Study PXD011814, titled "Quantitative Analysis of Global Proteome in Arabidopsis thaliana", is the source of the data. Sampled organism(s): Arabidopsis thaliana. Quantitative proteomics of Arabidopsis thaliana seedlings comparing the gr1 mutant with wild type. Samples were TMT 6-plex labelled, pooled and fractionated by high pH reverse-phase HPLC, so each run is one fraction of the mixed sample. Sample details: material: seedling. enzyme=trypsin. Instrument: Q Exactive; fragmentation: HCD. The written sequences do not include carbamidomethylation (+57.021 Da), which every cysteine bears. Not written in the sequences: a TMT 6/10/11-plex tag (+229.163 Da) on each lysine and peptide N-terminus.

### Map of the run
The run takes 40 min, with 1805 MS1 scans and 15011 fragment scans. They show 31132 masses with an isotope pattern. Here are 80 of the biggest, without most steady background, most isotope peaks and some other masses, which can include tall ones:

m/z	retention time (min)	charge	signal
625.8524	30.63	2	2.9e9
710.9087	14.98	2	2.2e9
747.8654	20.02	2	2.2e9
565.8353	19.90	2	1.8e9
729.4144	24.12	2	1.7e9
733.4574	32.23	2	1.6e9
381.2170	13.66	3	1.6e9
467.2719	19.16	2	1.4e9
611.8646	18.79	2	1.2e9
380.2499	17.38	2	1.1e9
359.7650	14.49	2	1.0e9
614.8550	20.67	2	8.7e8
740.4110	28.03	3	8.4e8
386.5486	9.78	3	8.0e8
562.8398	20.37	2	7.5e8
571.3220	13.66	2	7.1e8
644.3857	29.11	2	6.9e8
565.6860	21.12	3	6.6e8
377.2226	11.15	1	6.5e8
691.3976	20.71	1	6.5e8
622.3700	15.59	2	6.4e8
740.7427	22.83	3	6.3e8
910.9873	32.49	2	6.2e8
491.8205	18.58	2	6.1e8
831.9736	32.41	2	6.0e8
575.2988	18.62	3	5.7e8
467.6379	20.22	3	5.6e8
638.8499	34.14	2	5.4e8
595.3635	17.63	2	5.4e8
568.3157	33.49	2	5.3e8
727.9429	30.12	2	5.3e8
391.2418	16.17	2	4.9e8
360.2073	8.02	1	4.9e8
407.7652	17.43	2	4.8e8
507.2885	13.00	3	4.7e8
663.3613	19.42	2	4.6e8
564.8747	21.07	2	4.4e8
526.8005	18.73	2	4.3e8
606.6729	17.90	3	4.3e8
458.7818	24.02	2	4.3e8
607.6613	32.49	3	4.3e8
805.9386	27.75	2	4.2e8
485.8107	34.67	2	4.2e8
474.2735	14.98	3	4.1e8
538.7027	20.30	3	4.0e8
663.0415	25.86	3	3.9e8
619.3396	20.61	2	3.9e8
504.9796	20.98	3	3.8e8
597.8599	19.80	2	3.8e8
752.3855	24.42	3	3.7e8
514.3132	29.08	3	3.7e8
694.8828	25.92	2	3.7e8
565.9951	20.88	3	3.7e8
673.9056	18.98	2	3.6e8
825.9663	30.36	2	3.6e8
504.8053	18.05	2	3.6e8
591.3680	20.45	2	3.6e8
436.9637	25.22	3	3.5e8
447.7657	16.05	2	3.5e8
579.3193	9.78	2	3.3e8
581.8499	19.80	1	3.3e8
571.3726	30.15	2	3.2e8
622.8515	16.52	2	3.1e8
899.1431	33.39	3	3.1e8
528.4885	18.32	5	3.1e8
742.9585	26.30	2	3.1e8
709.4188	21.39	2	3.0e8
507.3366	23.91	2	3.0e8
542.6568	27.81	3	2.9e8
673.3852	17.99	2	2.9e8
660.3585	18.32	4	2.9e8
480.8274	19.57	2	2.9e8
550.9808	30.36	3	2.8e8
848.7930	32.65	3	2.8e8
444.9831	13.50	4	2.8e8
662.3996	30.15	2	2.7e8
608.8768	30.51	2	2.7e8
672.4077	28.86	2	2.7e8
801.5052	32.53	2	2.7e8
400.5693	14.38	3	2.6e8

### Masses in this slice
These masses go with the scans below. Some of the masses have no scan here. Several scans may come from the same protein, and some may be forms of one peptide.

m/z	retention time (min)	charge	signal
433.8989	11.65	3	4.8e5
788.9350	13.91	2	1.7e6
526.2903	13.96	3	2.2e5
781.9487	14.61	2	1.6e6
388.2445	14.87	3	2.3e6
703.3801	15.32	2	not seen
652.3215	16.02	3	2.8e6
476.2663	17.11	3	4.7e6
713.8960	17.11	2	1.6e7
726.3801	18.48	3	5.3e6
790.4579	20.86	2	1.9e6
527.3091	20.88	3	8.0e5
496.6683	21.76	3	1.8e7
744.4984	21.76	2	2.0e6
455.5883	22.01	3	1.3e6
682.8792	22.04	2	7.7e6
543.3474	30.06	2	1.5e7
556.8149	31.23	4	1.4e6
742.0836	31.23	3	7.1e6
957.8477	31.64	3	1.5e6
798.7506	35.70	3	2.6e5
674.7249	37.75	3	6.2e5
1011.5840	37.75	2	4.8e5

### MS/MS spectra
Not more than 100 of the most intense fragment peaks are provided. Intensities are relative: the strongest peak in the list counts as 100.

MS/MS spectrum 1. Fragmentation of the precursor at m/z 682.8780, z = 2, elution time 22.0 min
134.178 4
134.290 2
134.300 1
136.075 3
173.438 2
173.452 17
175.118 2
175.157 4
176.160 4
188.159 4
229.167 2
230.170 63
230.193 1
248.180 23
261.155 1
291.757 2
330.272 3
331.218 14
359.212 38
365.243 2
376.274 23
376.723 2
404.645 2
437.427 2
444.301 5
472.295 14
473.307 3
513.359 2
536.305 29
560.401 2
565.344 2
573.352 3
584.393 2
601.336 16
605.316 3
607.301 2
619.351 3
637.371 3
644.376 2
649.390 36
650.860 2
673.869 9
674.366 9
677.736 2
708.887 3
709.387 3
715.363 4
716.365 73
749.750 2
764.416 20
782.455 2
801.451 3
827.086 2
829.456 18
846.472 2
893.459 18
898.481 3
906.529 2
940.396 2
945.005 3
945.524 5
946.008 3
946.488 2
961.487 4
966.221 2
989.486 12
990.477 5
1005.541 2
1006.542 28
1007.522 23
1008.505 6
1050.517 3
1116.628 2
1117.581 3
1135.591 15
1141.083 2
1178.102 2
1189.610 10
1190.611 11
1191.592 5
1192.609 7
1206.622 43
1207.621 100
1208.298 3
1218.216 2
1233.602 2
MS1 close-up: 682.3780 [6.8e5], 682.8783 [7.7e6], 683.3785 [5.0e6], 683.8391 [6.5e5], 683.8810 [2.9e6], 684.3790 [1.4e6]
Candidate: ELEDICK [high, 95%]
Protein: Uncharacterized methyltransferase At1g78140, chloroplastic (At1g78140, Q8LBV4) (or a close relative)
Peak annotations: y1+ 376.274 | y2+ 536.305 | y3+ 649.390 | y4+ 764.416 | y5+ 893.459 | y6+ 1006.542 | b1+ 359.212 | b2+ 472.295 | b3+ 601.336 | b4+ 716.365 | b5+ 829.456 | b6+ 989.486 | a1+ 331.218 | a2+ 444.301 | a5+ 801.451 | a6+ 961.487 | prec-H2O++ 673.869 | prec-NH3++ 674.366 | intact tag 230.170

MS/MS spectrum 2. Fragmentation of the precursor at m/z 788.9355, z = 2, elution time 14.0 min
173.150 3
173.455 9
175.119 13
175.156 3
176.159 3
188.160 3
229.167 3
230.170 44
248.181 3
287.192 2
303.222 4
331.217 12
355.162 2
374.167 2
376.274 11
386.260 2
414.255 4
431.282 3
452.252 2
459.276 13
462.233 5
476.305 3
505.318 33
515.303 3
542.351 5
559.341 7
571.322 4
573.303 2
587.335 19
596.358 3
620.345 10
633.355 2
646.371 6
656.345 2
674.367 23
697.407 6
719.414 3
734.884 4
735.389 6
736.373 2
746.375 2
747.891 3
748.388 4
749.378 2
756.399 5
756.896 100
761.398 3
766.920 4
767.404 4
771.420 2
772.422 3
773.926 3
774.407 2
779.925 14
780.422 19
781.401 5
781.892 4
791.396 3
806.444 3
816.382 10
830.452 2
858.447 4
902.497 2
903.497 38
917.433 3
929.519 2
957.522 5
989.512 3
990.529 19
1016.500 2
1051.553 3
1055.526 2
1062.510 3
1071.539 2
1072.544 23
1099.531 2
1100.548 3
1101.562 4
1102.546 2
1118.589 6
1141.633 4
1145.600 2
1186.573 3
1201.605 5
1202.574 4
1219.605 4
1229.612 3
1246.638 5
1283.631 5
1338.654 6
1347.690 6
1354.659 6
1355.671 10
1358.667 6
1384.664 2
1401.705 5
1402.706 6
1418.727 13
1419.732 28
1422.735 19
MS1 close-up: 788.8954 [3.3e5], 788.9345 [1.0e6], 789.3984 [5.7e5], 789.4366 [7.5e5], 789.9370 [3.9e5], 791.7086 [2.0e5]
Candidate: TQQSPSVDEK [very high, 99%]
Protein: WD-40 repeat-containing protein MSI4 (MSI4, O22607)
Peak annotations: y1+ 376.274 | y2+ 505.318 | y3+ 620.345 | y4+ 719.414 | y5+ 806.444 | y6+ 903.497 | y6++ 452.252 | y7+ 990.529 | y8+ 1118.589 | y9+ 1246.638 | b1+ 331.217 | b2+ 459.276 | b3+ 587.335 | b4+ 674.367 | b5+ 771.420 | b6+ 858.447 | b7+ 957.522 | b8+ 1072.544 | y8-NH3+ 1101.562 | y9-NH3+ 1229.612 | b8-NH3+ 1055.526 | a1+ 303.222 | a2+ 431.282 | a3+ 559.341 | a4+ 646.371 | a6+ 830.452 | a7+ 929.519 | prec-H2O++ 779.925 | prec-NH3++ 780.422 | intact tag 230.170

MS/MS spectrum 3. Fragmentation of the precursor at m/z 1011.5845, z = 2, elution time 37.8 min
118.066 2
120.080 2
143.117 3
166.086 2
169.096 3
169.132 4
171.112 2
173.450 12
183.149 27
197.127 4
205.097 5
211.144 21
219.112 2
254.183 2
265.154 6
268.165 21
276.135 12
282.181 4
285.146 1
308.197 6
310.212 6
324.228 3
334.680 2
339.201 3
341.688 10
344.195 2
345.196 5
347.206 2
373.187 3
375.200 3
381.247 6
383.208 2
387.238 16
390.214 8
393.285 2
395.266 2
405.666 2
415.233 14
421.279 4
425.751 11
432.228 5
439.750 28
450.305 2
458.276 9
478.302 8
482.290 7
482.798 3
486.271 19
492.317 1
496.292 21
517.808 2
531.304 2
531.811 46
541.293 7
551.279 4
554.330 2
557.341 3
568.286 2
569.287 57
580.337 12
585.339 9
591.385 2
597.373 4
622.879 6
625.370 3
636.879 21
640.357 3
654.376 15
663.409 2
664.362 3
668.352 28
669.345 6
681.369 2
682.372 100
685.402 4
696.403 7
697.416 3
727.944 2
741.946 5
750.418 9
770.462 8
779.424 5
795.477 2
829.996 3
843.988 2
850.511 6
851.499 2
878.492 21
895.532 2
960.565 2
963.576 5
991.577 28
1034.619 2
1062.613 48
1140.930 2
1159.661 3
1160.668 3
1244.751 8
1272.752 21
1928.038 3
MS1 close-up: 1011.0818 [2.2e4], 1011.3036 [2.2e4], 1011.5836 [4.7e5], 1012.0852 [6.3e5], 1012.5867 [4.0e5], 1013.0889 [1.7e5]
Candidate: DSHIPVLAPLPIGFAVF [very high, 99%]
Protein: Aquaporin PIP2-7 (PIP2-7, P93004)
Peak annotations: y1+ 166.086 | y2+ 265.154 | y7+ 750.418 | b1+ 345.196 | b2+ 432.228 | b3+ 569.287 | b4+ 682.372 | b5+ 779.424 | b6+ 878.492 | b7+ 991.577 | b8+ 1062.613 | b8++ 531.811 | b9+ 1159.661 | b9++ 580.337 | b10+ 1272.752 | b10++ 636.879 | b11++ 685.402 | b12++ 741.946 | b13++ 770.462 | b14++ 843.988 | b3-H2O+ 551.279 | b4-H2O+ 664.362 | a3+ 541.293 | a4+ 654.376 | a7+ 963.576 | a8+ 1034.619 | a10+ 1244.751 | IG-CO internal 143.117 | AP internal 169.096 | PV-CO internal 169.132 | IG internal 171.112 | IP-CO internal 183.149 | PV internal 197.127 | GF internal 205.097 | IP internal 211.144 | FA internal 219.112 | PIG internal 268.165 | GFA internal 276.135 | LAP internal 282.181 | PLP internal 308.197 | IPV internal 310.212 | LPI internal 324.228 | GFAV internal 375.200 | PVLA internal 381.247 | LAPL internal 395.266 | PIGF internal 415.233 | PLPI internal 421.279 | PVLAP internal 478.302 | PIGFA internal 486.271 | PIGFAV internal 585.339 | PVLAPL internal 591.385 | PLPIGF internal 625.370 | immonium F 120.080 | b9+ M+1 1160.668

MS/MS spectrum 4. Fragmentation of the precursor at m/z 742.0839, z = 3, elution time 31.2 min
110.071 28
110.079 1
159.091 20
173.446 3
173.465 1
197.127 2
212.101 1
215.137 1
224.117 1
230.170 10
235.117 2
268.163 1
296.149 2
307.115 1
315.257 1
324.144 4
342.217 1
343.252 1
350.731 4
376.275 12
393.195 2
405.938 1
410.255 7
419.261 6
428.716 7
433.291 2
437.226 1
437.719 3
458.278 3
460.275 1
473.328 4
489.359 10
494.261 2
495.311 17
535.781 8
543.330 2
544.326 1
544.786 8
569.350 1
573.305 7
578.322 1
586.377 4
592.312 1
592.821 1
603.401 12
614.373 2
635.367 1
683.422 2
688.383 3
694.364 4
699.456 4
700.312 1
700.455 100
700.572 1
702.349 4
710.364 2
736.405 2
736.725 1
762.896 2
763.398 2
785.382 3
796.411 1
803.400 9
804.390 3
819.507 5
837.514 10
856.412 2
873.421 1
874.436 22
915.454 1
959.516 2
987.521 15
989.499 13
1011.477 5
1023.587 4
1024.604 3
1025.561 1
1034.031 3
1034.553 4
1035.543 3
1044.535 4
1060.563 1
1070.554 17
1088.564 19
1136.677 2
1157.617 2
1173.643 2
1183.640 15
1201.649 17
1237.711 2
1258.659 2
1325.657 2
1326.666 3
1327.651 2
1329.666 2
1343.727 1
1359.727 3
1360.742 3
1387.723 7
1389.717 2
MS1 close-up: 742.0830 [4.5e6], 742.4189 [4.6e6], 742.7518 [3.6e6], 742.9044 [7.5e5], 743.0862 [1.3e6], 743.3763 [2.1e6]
Candidate: IDDETALTLWHPNLK [very high, 99%]
Protein: Probable fructokinase-1 (At2g31390, Q9SID0)
Peak annotations: y1+ 376.275 | y2+ 489.359 | y3+ 603.401 | y4+ 700.455 | y4++ 350.731 | y5+ 837.514 | y5++ 419.261 | y6+ 1023.587 | y7+ 1136.677 | y8+ 1237.711 | b1+ 343.252 | b2+ 458.278 | b3+ 573.305 | b4+ 702.349 | b5+ 803.400 | b6+ 874.436 | b7+ 987.521 | b8+ 1088.564 | b9+ 1201.649 | b10+ 1387.723 | b11++ 762.896 | y3-NH3+ 586.377 | y4-NH3+ 683.422 | y4-NH3++ 342.217 | b5-H2O+ 785.382 | b8-H2O+ 1070.554 | b9-H2O+ 1183.640 | a1+ 315.257 | a10+ 1359.727 | prec-NH3+++ 736.405 | LT-H2O internal 197.127 | PN internal 212.101 | LT internal 215.137 | HP internal 235.117 | WH-CO internal 296.149 | WH internal 324.144 | LWH internal 437.226 | immonium H 110.071 | immonium W 159.091 | intact tag 230.170 | b11++ M+1 763.398

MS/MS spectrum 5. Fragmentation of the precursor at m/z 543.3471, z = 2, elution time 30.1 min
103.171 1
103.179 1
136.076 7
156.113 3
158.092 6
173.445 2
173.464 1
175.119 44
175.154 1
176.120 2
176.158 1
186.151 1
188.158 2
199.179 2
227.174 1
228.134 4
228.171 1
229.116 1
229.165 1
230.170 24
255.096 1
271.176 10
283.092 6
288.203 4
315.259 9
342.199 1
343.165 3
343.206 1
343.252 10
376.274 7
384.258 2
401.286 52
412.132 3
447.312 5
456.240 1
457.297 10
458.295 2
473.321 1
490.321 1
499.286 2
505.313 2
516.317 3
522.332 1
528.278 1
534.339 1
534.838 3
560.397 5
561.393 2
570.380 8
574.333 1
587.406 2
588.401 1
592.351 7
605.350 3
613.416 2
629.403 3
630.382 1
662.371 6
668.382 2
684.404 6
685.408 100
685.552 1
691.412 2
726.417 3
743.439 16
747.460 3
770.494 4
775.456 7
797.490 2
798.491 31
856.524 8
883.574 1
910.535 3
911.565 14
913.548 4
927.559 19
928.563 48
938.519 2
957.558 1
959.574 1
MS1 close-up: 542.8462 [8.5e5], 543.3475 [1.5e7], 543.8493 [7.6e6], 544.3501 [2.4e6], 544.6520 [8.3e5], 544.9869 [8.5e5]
Candidate: INLDILR [low, 50%]; or LNLDLIR [low, 50%]
Protein: Probable fructokinase-1 (At2g31390, Q9SID0) (or a close relative)
Peak annotations, assuming the first: y1+ 175.119 | y2+ 288.203 | y3+ 401.286 | y4+ 516.317 | y5+ 629.403 | y6+ 743.439 | b1+ 343.252 | b2+ 457.297 | b3+ 570.380 | b4+ 685.408 | b5+ 798.491 | y1-NH3+ 158.092 | y2-NH3+ 271.176 | y3-NH3+ 384.258 | y4-NH3+ 499.286 | y6-NH3+ 726.417 | b4-NH3+ 668.382 | a1+ 315.259 | a5+ 770.494 | prec-H2O++ 534.339 | prec-NH3++ 534.838 | IL-CO internal 199.179 | IL internal 227.174 | NL internal 228.134 | LD internal 229.116 | LDI internal 342.199 | intact tag 230.170 | y1+ M+1 176.120

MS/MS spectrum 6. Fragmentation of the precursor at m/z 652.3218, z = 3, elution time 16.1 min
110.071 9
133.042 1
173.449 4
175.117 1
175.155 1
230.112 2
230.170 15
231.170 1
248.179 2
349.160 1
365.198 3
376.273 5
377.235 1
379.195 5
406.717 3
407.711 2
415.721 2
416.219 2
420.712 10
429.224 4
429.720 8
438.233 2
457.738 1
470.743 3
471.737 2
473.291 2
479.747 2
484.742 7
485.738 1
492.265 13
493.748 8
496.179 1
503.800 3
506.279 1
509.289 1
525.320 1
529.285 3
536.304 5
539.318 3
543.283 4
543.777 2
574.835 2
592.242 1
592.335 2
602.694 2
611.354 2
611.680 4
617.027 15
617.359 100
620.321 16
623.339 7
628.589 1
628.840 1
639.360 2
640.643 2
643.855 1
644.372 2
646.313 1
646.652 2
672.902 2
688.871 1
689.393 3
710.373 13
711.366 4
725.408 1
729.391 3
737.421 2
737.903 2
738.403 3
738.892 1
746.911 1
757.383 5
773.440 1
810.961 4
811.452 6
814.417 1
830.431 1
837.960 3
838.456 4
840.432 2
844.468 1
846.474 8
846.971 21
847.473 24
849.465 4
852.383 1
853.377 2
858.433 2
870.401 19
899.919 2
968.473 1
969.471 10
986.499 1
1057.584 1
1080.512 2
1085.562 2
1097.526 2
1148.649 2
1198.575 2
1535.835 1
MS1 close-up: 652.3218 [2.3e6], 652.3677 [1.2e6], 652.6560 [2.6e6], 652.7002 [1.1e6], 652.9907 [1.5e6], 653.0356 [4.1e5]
Candidate: FDQHTQVCSSCK [very high, 99%]
Protein: Pheophorbide a oxygenase, chloroplastic (PAO, Q9FYC2)
Peak annotations: y1+ 376.273 | y2+ 536.304 | y3+ 623.339 | y4+ 710.373 | y5+ 870.401 | y6+ 969.471 | y7+ 1097.526 | y8+ 1198.575 | b1+ 377.235 | b2+ 492.265 | b3+ 620.321 | b4+ 757.383 | b4++ 379.195 | b5+ 858.433 | b5++ 429.720 | b6+ 986.499 | b6++ 493.748 | b7+ 1085.562 | b7++ 543.283 | y5-H2O+ 852.383 | y5-NH3+ 853.377 | y7-NH3+ 1080.512 | b5-H2O++ 420.712 | b6-H2O+ 968.473 | b6-H2O++ 484.742 | a3+ 592.335 | a4+ 729.391 | a5+ 830.431 | prec-H2O+++ 646.313 | prec-NH3+++ 646.652 | immonium H 110.071 | immonium C(cam) 133.042 | intact tag 230.170

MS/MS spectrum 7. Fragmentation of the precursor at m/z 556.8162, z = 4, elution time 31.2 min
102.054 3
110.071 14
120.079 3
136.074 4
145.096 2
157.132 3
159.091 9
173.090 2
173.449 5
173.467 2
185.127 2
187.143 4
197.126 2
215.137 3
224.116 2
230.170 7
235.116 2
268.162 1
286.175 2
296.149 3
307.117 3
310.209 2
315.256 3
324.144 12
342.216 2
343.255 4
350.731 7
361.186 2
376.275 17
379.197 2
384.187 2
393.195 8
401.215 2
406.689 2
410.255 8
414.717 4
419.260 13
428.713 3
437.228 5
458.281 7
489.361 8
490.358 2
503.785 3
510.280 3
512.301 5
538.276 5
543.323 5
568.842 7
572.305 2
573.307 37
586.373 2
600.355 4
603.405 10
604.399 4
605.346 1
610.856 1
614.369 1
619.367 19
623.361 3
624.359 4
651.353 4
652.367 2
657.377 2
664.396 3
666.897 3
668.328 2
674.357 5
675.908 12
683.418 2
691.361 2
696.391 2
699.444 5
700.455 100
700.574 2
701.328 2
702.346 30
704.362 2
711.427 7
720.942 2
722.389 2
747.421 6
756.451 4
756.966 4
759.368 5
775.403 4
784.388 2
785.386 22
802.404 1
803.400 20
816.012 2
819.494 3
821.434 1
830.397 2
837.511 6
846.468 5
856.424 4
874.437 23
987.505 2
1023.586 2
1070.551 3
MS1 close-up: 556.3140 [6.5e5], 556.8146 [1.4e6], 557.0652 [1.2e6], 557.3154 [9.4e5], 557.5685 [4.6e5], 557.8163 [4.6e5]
The same neutral mass as scan 4, in a different charge state and at about the same time. Recurring here: scan 4's y1+, y2+, y3+, y4+, y4++, y5+, y5++ and y6+.
Candidate: IDDETALTLWHPNLK [very high, 99%]
Protein: Probable fructokinase-1 (At2g31390, Q9SID0)
Peak annotations: y1+ 376.275 | y2+ 489.361 | y3+ 603.405 | y4+ 700.455 | y4++ 350.731 | y5+ 837.511 | y5++ 419.260 | y6+ 1023.586 | y6++ 512.301 | y7++ 568.842 | y8++ 619.367 | y9++ 675.908 | y10++ 711.427 | b1+ 343.255 | b2+ 458.281 | b3+ 573.307 | b4+ 702.346 | b5+ 803.400 | b6+ 874.437 | y3-NH3+ 586.373 | y4-NH3++ 342.216 | y6-NH3++ 503.785 | y8-NH3++ 610.856 | y9-H2O++ 666.897 | b5-H2O+ 785.386 | b6-H2O+ 856.424 | b8-H2O+ 1070.551 | a1+ 315.256 | a4+ 674.357 | a5+ 775.403 | TA-CO internal 145.096 | AL-CO internal 157.132 | TA internal 173.090 | AL internal 185.127 | LT-CO internal 187.143 | LT-H2O internal 197.126 | LT internal 215.137 | TAL internal 286.175 | WH-CO internal 296.149 | WH internal 324.144 | TLW internal 401.215 | LWH internal 437.228 | TLWH internal 538.276 | immonium E 102.054 | immonium H 110.071 | immonium W 159.091 | intact tag 230.170

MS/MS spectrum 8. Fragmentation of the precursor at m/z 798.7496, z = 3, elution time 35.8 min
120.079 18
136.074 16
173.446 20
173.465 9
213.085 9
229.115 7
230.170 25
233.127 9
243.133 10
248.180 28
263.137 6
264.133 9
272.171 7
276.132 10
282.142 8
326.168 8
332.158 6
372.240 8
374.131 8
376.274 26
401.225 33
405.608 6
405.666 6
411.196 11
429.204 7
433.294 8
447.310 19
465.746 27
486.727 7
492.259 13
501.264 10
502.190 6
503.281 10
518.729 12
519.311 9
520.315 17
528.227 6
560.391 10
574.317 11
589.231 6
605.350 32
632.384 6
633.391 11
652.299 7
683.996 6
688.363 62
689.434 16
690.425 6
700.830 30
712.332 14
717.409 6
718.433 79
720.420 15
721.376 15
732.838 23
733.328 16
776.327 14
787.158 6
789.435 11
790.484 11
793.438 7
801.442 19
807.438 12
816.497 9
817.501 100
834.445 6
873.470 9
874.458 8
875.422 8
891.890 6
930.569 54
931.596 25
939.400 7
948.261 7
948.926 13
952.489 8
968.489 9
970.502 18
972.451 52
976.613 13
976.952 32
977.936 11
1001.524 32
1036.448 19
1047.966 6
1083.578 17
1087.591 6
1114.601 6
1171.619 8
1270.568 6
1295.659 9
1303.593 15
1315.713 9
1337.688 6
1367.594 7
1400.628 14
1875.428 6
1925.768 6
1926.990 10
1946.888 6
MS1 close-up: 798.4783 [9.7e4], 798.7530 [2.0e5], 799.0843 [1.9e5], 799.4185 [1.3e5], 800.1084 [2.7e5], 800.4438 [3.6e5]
Candidate: FDLLVLPPSFPYGGM[Oxidation]ENPR [very high, 99%]
Protein: Leucine aminopeptidase (LKHA4, Q9FY49)
Peak annotations: y2+ 272.171 | y7+ 776.327 | y8+ 939.400 | y9+ 1036.448 | y9++ 518.729 | y11+ 1270.568 | y12+ 1367.594 | y13++ 732.838 | b2+ 492.259 | b3+ 605.350 | b4+ 718.433 | b5+ 817.501 | b6+ 930.569 | y7-CH4SO+ 712.332 | y9-CH4SO+ 972.451 | y9-CH4SO++ 486.727 | y13-CH4SO++ 700.830 | PPS-H2O internal 264.133 | PPS internal 282.142 | PSF internal 332.158 | immonium F 120.079 | immonium Y 136.074 | intact tag 230.170

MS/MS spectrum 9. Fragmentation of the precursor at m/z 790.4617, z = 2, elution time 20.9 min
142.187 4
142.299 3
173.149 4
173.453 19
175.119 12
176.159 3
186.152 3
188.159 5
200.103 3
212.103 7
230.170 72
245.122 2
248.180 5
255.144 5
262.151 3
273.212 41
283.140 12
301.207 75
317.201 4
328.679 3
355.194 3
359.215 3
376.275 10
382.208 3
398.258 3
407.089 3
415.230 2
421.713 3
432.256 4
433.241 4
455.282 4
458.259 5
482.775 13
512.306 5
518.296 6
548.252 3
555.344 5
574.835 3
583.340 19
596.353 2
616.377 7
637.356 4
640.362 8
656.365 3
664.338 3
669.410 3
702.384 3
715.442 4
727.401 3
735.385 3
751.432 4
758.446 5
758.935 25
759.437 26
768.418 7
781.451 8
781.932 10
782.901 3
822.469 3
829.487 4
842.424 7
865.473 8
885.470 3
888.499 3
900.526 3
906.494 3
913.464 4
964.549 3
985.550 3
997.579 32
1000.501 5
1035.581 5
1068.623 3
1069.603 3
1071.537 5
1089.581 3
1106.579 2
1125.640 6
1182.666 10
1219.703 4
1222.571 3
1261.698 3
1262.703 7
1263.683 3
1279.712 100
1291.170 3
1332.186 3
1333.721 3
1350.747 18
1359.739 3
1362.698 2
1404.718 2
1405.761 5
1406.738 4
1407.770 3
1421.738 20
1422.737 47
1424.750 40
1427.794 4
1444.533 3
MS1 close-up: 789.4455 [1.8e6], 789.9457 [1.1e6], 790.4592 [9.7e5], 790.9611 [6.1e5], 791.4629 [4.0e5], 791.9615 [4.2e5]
Candidate: APGGAPANVAIAVSR [very high, 99%]
Protein: Probable fructokinase-1 (At2g31390, Q9SID0) (or a close relative)
Peak annotations: y1+ 175.119 | y2+ 262.151 | y4+ 432.256 | y6+ 616.377 | y7+ 715.442 | y8+ 829.487 | y9+ 900.526 | y10+ 997.579 | y11+ 1068.623 | y12+ 1125.640 | y13+ 1182.666 | y14+ 1279.712 | y14++ 640.362 | b1+ 301.207 | b2+ 398.258 | b3+ 455.282 | b4+ 512.306 | b5+ 583.340 | b7+ 751.432 | b8+ 865.473 | b9+ 964.549 | b10+ 1035.581 | b12+ 1219.703 | y2-NH3+ 245.122 | y4-NH3+ 415.230 | y14-H2O+ 1261.698 | a1+ 273.212 | a5+ 555.344 | prec-H2O++ 781.451 | PGG internal 212.103 | PAN internal 283.140 | PANV internal 382.208 | intact tag 230.170

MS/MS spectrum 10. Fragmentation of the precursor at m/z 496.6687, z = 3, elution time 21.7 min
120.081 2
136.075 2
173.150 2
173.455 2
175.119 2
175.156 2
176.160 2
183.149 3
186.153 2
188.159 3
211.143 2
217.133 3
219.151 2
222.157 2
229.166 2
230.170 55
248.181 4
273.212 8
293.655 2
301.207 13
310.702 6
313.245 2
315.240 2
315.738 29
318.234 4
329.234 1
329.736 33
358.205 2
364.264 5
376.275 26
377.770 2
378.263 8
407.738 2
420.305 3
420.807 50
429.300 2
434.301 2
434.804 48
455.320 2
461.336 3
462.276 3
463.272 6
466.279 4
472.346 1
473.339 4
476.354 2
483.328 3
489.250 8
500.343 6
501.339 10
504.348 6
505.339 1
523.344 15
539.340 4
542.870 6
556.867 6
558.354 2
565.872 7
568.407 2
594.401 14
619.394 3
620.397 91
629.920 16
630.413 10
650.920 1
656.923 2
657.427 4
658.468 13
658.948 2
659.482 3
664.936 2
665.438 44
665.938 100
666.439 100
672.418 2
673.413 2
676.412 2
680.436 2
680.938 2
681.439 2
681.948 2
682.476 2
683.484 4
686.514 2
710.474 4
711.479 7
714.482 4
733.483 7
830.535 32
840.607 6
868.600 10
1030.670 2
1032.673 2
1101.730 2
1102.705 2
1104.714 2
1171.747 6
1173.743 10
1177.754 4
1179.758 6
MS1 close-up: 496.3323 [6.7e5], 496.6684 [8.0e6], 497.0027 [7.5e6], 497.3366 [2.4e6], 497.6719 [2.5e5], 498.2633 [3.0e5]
Candidate: AKPLPFK [very high, 99%]
Protein: Pheophorbide a oxygenase, chloroplastic (PAO, Q9FYC2)
Peak annotations: y1+ 376.275 | y2+ 523.344 | y3+ 620.397 | y3++ 310.702 | y4+ 733.483 | y5+ 830.535 | y6++ 594.401 | b1+ 301.207 | b2+ 658.468 | b2++ 329.736 | b3++ 378.263 | b4+ 868.600 | b4++ 434.804 | b5++ 483.328 | b6++ 556.867 | a1+ 273.212 | a4+ 840.607 | immonium F 120.081 | intact tag 230.170

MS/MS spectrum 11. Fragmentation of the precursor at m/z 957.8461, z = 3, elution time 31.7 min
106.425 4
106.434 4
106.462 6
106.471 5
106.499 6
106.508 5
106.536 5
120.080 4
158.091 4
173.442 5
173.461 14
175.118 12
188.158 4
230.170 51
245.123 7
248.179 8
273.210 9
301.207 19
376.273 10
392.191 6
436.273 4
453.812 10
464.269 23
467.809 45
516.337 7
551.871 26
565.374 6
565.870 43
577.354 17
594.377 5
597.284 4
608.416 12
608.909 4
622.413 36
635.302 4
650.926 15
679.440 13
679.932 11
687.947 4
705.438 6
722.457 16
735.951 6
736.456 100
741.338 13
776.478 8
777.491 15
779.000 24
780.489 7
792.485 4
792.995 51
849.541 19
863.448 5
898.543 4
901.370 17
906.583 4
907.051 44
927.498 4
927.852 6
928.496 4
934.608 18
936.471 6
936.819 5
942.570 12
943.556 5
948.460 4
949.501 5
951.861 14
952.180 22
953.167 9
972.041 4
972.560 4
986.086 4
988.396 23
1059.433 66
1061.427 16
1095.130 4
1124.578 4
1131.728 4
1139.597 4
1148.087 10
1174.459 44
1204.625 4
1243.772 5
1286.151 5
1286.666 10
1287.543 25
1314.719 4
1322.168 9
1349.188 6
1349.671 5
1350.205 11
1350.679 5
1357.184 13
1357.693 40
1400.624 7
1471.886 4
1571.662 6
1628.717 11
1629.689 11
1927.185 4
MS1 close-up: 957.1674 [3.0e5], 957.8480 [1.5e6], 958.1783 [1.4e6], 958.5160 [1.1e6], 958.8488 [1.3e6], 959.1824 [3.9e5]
Candidate: AYLKPVLGGNIIDASCGSGMFSR [very high, 99%]
Protein: Uncharacterized methyltransferase At1g78140, chloroplastic (At1g78140, Q8LBV4)
Peak annotations: y1+ 175.118 | y5+ 597.284 | y7+ 741.338 | y8+ 901.370 | y9+ 988.396 | y10+ 1059.433 | y11+ 1174.459 | y12+ 1287.543 | y13+ 1400.624 | y16+ 1628.717 | y20++ 1148.087 | y21++ 1204.625 | y22++ 1286.151 | b1+ 301.207 | b2+ 464.269 | b3+ 577.354 | b4+ 934.608 | b4++ 467.809 | b5++ 516.337 | b6++ 565.870 | b7++ 622.413 | b8++ 650.926 | b9++ 679.440 | b10+ 1471.886 | b10++ 736.456 | b11++ 792.995 | b12++ 849.541 | b13++ 907.051 | b14++ 942.570 | b15++ 986.086 | y1-NH3+ 158.091 | y2-NH3+ 245.123 | y3-NH3+ 392.191 | b13-NH3++ 898.543 | a1+ 273.210 | a2+ 436.273 | prec-NH3+++ 952.180 | immonium F 120.080 | intact tag 230.170

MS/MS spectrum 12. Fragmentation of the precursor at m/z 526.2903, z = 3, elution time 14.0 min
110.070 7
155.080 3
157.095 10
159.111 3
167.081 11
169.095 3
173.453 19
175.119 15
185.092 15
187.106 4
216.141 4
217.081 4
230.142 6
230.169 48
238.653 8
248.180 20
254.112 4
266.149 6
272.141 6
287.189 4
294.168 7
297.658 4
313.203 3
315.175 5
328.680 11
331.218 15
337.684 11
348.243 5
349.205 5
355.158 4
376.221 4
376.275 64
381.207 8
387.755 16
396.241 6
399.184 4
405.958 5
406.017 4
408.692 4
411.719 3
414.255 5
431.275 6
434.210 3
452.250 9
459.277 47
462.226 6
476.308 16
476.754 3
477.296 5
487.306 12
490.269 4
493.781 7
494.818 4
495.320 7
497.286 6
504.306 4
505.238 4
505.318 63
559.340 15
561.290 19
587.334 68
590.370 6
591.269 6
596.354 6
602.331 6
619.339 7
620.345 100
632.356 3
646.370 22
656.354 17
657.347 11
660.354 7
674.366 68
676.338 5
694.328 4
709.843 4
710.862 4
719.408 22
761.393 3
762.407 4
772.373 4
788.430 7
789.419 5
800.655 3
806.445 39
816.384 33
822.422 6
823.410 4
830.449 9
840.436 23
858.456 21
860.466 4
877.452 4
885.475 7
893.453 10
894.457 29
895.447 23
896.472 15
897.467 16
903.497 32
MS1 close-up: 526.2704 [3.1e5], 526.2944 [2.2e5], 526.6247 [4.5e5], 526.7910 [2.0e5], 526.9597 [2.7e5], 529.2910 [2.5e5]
Same neutral mass as scan 2, at another charge and at about the same time. Recurring here: that scan's b6+, y1+, y2+, y3+, y4+, y5+, y6+ and y6++.
Candidate: TQQSPSVDEK [very high, 99%]
Protein: WD-40 repeat-containing protein MSI4 (MSI4, O22607)
Peak annotations: y1+ 376.275 | y2+ 505.318 | y3+ 620.345 | y4+ 719.408 | y5+ 806.445 | y6+ 903.497 | y6++ 452.250 | b1+ 331.218 | b2+ 459.277 | b3+ 587.334 | b4+ 674.366 | b6+ 858.456 | y2-H2O+ 487.306 | y3-H2O+ 602.331 | y5-H2O+ 788.430 | y5-NH3+ 789.419 | b4-H2O+ 656.354 | b6-H2O+ 840.436 | a3+ 559.340 | a4+ 646.370 | SP-CO internal 157.095 | SV-CO internal 159.111 | SP-H2O internal 167.081 | SV-H2O internal 169.095 | SP internal 185.092 | SV internal 187.106 | PSVD internal 399.184 | intact tag 230.169

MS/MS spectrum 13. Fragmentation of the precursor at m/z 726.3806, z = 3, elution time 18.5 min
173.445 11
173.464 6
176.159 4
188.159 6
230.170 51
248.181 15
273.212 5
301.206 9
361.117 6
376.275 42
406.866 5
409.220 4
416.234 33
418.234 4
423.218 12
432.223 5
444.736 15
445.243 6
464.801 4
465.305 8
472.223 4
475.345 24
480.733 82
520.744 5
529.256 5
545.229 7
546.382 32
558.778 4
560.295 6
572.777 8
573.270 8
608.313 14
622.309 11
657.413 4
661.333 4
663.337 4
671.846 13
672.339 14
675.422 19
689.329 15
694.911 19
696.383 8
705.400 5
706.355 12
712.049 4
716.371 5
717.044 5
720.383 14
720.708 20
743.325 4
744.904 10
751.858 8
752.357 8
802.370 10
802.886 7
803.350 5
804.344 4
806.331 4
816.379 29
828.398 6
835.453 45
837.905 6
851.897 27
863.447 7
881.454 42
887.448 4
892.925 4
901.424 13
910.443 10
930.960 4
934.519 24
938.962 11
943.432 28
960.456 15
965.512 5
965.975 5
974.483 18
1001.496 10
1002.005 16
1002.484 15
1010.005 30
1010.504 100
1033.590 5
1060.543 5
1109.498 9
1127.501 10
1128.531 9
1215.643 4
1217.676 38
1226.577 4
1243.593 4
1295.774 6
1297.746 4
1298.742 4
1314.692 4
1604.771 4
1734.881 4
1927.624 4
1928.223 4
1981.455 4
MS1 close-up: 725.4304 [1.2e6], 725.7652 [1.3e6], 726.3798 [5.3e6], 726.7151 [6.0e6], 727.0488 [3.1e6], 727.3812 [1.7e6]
Candidate: ADGSERDPSVVCEAVK [very high, 99%]
Protein: Cysteine synthase, mitochondrial (OASC, Q43725)
Peak annotations: y1+ 376.275 | y2+ 475.345 | y3+ 546.382 | y4+ 675.422 | y5+ 835.453 | y5++ 418.234 | y6+ 934.519 | y7+ 1033.590 | y9+ 1217.676 | y11++ 744.904 | y14++ 881.454 | y15++ 938.962 | b1+ 301.206 | b2+ 416.234 | b5+ 689.329 | b6++ 423.218 | b7+ 960.456 | b7++ 480.733 | b8++ 529.256 | b9++ 572.777 | b10++ 622.309 | b11++ 671.846 | b12++ 751.858 | b13++ 816.379 | b14++ 851.897 | b15++ 901.424 | y4-H2O+ 657.413 | y5-H2O++ 409.220 | y10-H2O+ 1314.692 | b6-NH3+ 828.398 | b7-NH3+ 943.432 | b7-NH3++ 472.223 | b8-NH3++ 520.744 | b10-NH3+ 1226.577 | b11-NH3++ 663.337 | b15-NH3++ 892.925 | a1+ 273.212 | a5+ 661.333 | prec-H2O+++ 720.383 | prec-NH3+++ 720.708 | CEA internal 361.117 | intact tag 230.170 | b12++ M+1 752.357

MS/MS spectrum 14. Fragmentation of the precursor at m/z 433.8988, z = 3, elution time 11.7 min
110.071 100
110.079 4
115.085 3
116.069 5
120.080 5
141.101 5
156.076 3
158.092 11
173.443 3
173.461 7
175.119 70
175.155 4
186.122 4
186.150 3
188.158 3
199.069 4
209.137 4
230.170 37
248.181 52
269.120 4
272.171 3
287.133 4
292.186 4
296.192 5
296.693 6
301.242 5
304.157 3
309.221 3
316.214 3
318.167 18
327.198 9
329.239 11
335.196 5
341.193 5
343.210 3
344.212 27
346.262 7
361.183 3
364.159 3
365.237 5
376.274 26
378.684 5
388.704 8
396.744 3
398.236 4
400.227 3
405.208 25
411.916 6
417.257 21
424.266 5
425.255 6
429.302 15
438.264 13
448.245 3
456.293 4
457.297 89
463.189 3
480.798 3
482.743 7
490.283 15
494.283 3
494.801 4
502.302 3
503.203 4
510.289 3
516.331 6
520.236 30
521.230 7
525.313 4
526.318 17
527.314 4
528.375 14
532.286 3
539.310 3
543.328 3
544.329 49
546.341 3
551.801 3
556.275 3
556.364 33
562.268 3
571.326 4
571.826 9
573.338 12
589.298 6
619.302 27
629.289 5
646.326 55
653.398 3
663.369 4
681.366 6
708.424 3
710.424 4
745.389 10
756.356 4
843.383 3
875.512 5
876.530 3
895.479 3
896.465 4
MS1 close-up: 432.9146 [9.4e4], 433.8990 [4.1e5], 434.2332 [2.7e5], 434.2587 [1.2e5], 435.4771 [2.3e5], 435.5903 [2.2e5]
Candidate: NLSHVDTER [very high, 99%]
Protein: Protein kinase domain-containing protein (At1g16270, A0A5S9UQU0)
Peak annotations: y1+ 175.119 | y2+ 304.157 | y3+ 405.208 | y4+ 520.236 | y5+ 619.302 | y6+ 756.356 | y6++ 378.684 | y7+ 843.383 | b1+ 344.212 | b2+ 457.297 | b3+ 544.329 | b4++ 341.193 | b6+ 895.479 | b6++ 448.245 | y1-NH3+ 158.092 | y2-NH3+ 287.133 | y4-NH3+ 503.203 | b3-H2O+ 526.318 | b4-H2O+ 663.369 | a1+ 316.214 | a2+ 429.302 | a3+ 516.331 | immonium H 110.071 | intact tag 230.170

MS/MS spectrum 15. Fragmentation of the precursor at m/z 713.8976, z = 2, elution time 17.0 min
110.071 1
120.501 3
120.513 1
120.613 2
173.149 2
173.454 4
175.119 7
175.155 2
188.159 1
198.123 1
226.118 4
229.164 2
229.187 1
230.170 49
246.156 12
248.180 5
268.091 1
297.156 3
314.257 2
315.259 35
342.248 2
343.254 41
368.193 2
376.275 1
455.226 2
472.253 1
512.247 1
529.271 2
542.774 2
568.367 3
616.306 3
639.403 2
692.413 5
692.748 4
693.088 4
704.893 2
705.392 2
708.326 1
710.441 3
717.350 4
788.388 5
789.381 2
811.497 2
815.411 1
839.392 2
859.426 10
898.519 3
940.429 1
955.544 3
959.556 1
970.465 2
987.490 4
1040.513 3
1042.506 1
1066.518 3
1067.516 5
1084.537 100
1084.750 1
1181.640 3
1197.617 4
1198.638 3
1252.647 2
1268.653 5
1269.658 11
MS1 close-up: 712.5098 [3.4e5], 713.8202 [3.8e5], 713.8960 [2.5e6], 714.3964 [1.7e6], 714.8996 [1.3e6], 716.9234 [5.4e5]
Candidate: IPQAATSGPEAR [very high, 99%]
Protein: Pheophorbide a oxygenase, chloroplastic (PAO, Q9FYC2)
Peak annotations: y1+ 175.119 | y2+ 246.156 | y4+ 472.253 | y5+ 529.271 | y6+ 616.306 | y7+ 717.350 | y8+ 788.388 | y9+ 859.426 | y10+ 987.490 | y11+ 1084.537 | y11++ 542.774 | b1+ 343.254 | b3+ 568.367 | b4+ 639.403 | b5+ 710.441 | b6+ 811.497 | b7+ 898.519 | b8+ 955.544 | b10+ 1181.640 | y4-NH3+ 455.226 | y5-NH3+ 512.247 | y10-NH3+ 970.465 | y11-H2O+ 1066.518 | y11-NH3+ 1067.516 | a1+ 315.259 | prec-H2O++ 704.893 | prec-NH3++ 705.392 | PQ-CO internal 198.123 | PQ internal 226.118 | PQA internal 297.156 | PQAA internal 368.193 | intact tag 230.170

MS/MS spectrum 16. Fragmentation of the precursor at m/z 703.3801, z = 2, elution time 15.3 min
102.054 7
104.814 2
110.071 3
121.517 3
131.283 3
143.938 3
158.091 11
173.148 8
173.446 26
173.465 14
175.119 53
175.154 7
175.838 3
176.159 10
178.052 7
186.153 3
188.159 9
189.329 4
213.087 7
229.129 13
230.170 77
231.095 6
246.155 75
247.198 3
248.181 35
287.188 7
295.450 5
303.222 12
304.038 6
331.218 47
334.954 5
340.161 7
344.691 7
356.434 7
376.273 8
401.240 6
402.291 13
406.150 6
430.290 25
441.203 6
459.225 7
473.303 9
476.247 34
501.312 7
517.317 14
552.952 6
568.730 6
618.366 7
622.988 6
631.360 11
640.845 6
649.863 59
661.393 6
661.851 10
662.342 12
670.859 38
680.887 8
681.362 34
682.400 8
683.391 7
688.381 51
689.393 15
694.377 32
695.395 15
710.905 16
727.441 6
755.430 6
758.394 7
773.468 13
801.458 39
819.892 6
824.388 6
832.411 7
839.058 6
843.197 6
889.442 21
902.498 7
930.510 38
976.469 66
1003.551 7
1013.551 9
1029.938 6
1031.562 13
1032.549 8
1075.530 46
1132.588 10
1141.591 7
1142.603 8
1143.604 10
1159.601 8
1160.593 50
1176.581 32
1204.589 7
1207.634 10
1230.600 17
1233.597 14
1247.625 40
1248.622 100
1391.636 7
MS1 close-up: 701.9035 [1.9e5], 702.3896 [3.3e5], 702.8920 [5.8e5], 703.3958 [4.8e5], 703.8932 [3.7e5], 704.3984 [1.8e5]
Candidate: TVSGGGIETEAR [very high, 99%]
Protein: Protein kinase domain-containing protein (At1g16270, A0A5S9UQU0)
Peak annotations: y1+ 175.119 | y2+ 246.155 | y4+ 476.247 | y8+ 832.411 | y9+ 889.442 | y10+ 976.469 | y11+ 1075.530 | b1+ 331.218 | b2+ 430.290 | b3+ 517.317 | b5+ 631.360 | b6+ 688.381 | b7+ 801.458 | b8+ 930.510 | b9+ 1031.562 | b10+ 1160.593 | y1-NH3+ 158.091 | y2-NH3+ 229.129 | y4-NH3+ 459.225 | b9-H2O+ 1013.551 | b10-H2O+ 1142.603 | a1+ 303.222 | a2+ 402.291 | a7+ 773.468 | prec-H2O++ 694.377 | ET-H2O internal 213.087 | ET internal 231.095 | immonium E 102.054 | intact tag 230.170 | b10-H2O+ M+1 1143.604

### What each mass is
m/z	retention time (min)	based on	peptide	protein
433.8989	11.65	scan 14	NLSHVDTER	Protein kinase domain-containing protein (A0A5S9UQU0)
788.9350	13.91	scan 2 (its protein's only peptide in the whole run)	TQQSPSVDEK	MSI4 (rests on one peptide)
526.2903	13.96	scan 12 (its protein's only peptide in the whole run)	TQQSPSVDEK	MSI4 (rests on one peptide)
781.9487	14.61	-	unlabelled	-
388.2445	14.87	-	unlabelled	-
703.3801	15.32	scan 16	TVSGGGIETEAR	Protein kinase domain-containing protein (A0A5S9UQU0)
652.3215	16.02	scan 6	FDQHTQVCSSCK	PAO
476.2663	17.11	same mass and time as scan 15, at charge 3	IPQAATSGPEAR	PAO
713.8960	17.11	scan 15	IPQAATSGPEAR	PAO
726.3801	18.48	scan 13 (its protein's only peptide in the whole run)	ADGSERDPSVVCEAVK	OASC (rests on one peptide)
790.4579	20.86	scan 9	APGGAPANVAIAVSR	At2g31390 (or a close relative)
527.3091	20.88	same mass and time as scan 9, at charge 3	APGGAPANVAIAVSR	At2g31390 (or a close relative)
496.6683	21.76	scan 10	AKPLPFK	PAO
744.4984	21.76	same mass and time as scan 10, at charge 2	AKPLPFK	PAO
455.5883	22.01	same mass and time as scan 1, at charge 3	ELEDICK	At1g78140 (or a close relative)
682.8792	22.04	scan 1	ELEDICK	At1g78140 (or a close relative)
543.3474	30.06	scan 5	INLDILR (I or L uncertain)	At2g31390 (or a close relative)
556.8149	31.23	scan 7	IDDETALTLWHPNLK	At2g31390
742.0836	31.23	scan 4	IDDETALTLWHPNLK	At2g31390
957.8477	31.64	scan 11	AYLKPVLGGNIIDASCGSGMFSR	At1g78140
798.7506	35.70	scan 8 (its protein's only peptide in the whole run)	FDLLVLPPSFPYGGM[Oxidation]ENPR	LKHA4 (rests on one peptide)
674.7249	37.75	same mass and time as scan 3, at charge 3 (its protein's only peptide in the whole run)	DSHIPVLAPLPIGFAVF	PIP2-7 (rests on one peptide)
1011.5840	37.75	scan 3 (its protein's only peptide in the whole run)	DSHIPVLAPLPIGFAVF	PIP2-7 (rests on one peptide)

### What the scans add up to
- Scans 1 and 11: 2 peptides of Uncharacterized methyltransferase At1g78140, chloroplastic (At1g78140, Q8LBV4). These scans cover residues 176-198 and 325-331 of its 355 residues. 1 of the peptides could also come from a close relative.
- Scans 4, 5, 7 and 9: 3 peptides of Probable fructokinase-1 (At2g31390, Q9SID0). These scans cover residues 38-52, 126-132 and 214-228 of its 325 residues. 2 of the peptides could also come from a close relative.
- Scans 6, 10 and 15: 3 peptides of Pheophorbide a oxygenase, chloroplastic (PAO, Q9FYC2). These scans cover residues 166-177, 267-273 and 458-469 of its 537 residues.
- Scans 14 and 16: 2 peptides of Protein kinase domain-containing protein (At1g16270, A0A5S9UQU0). These scans cover residues 669-689 of its 1147 residues.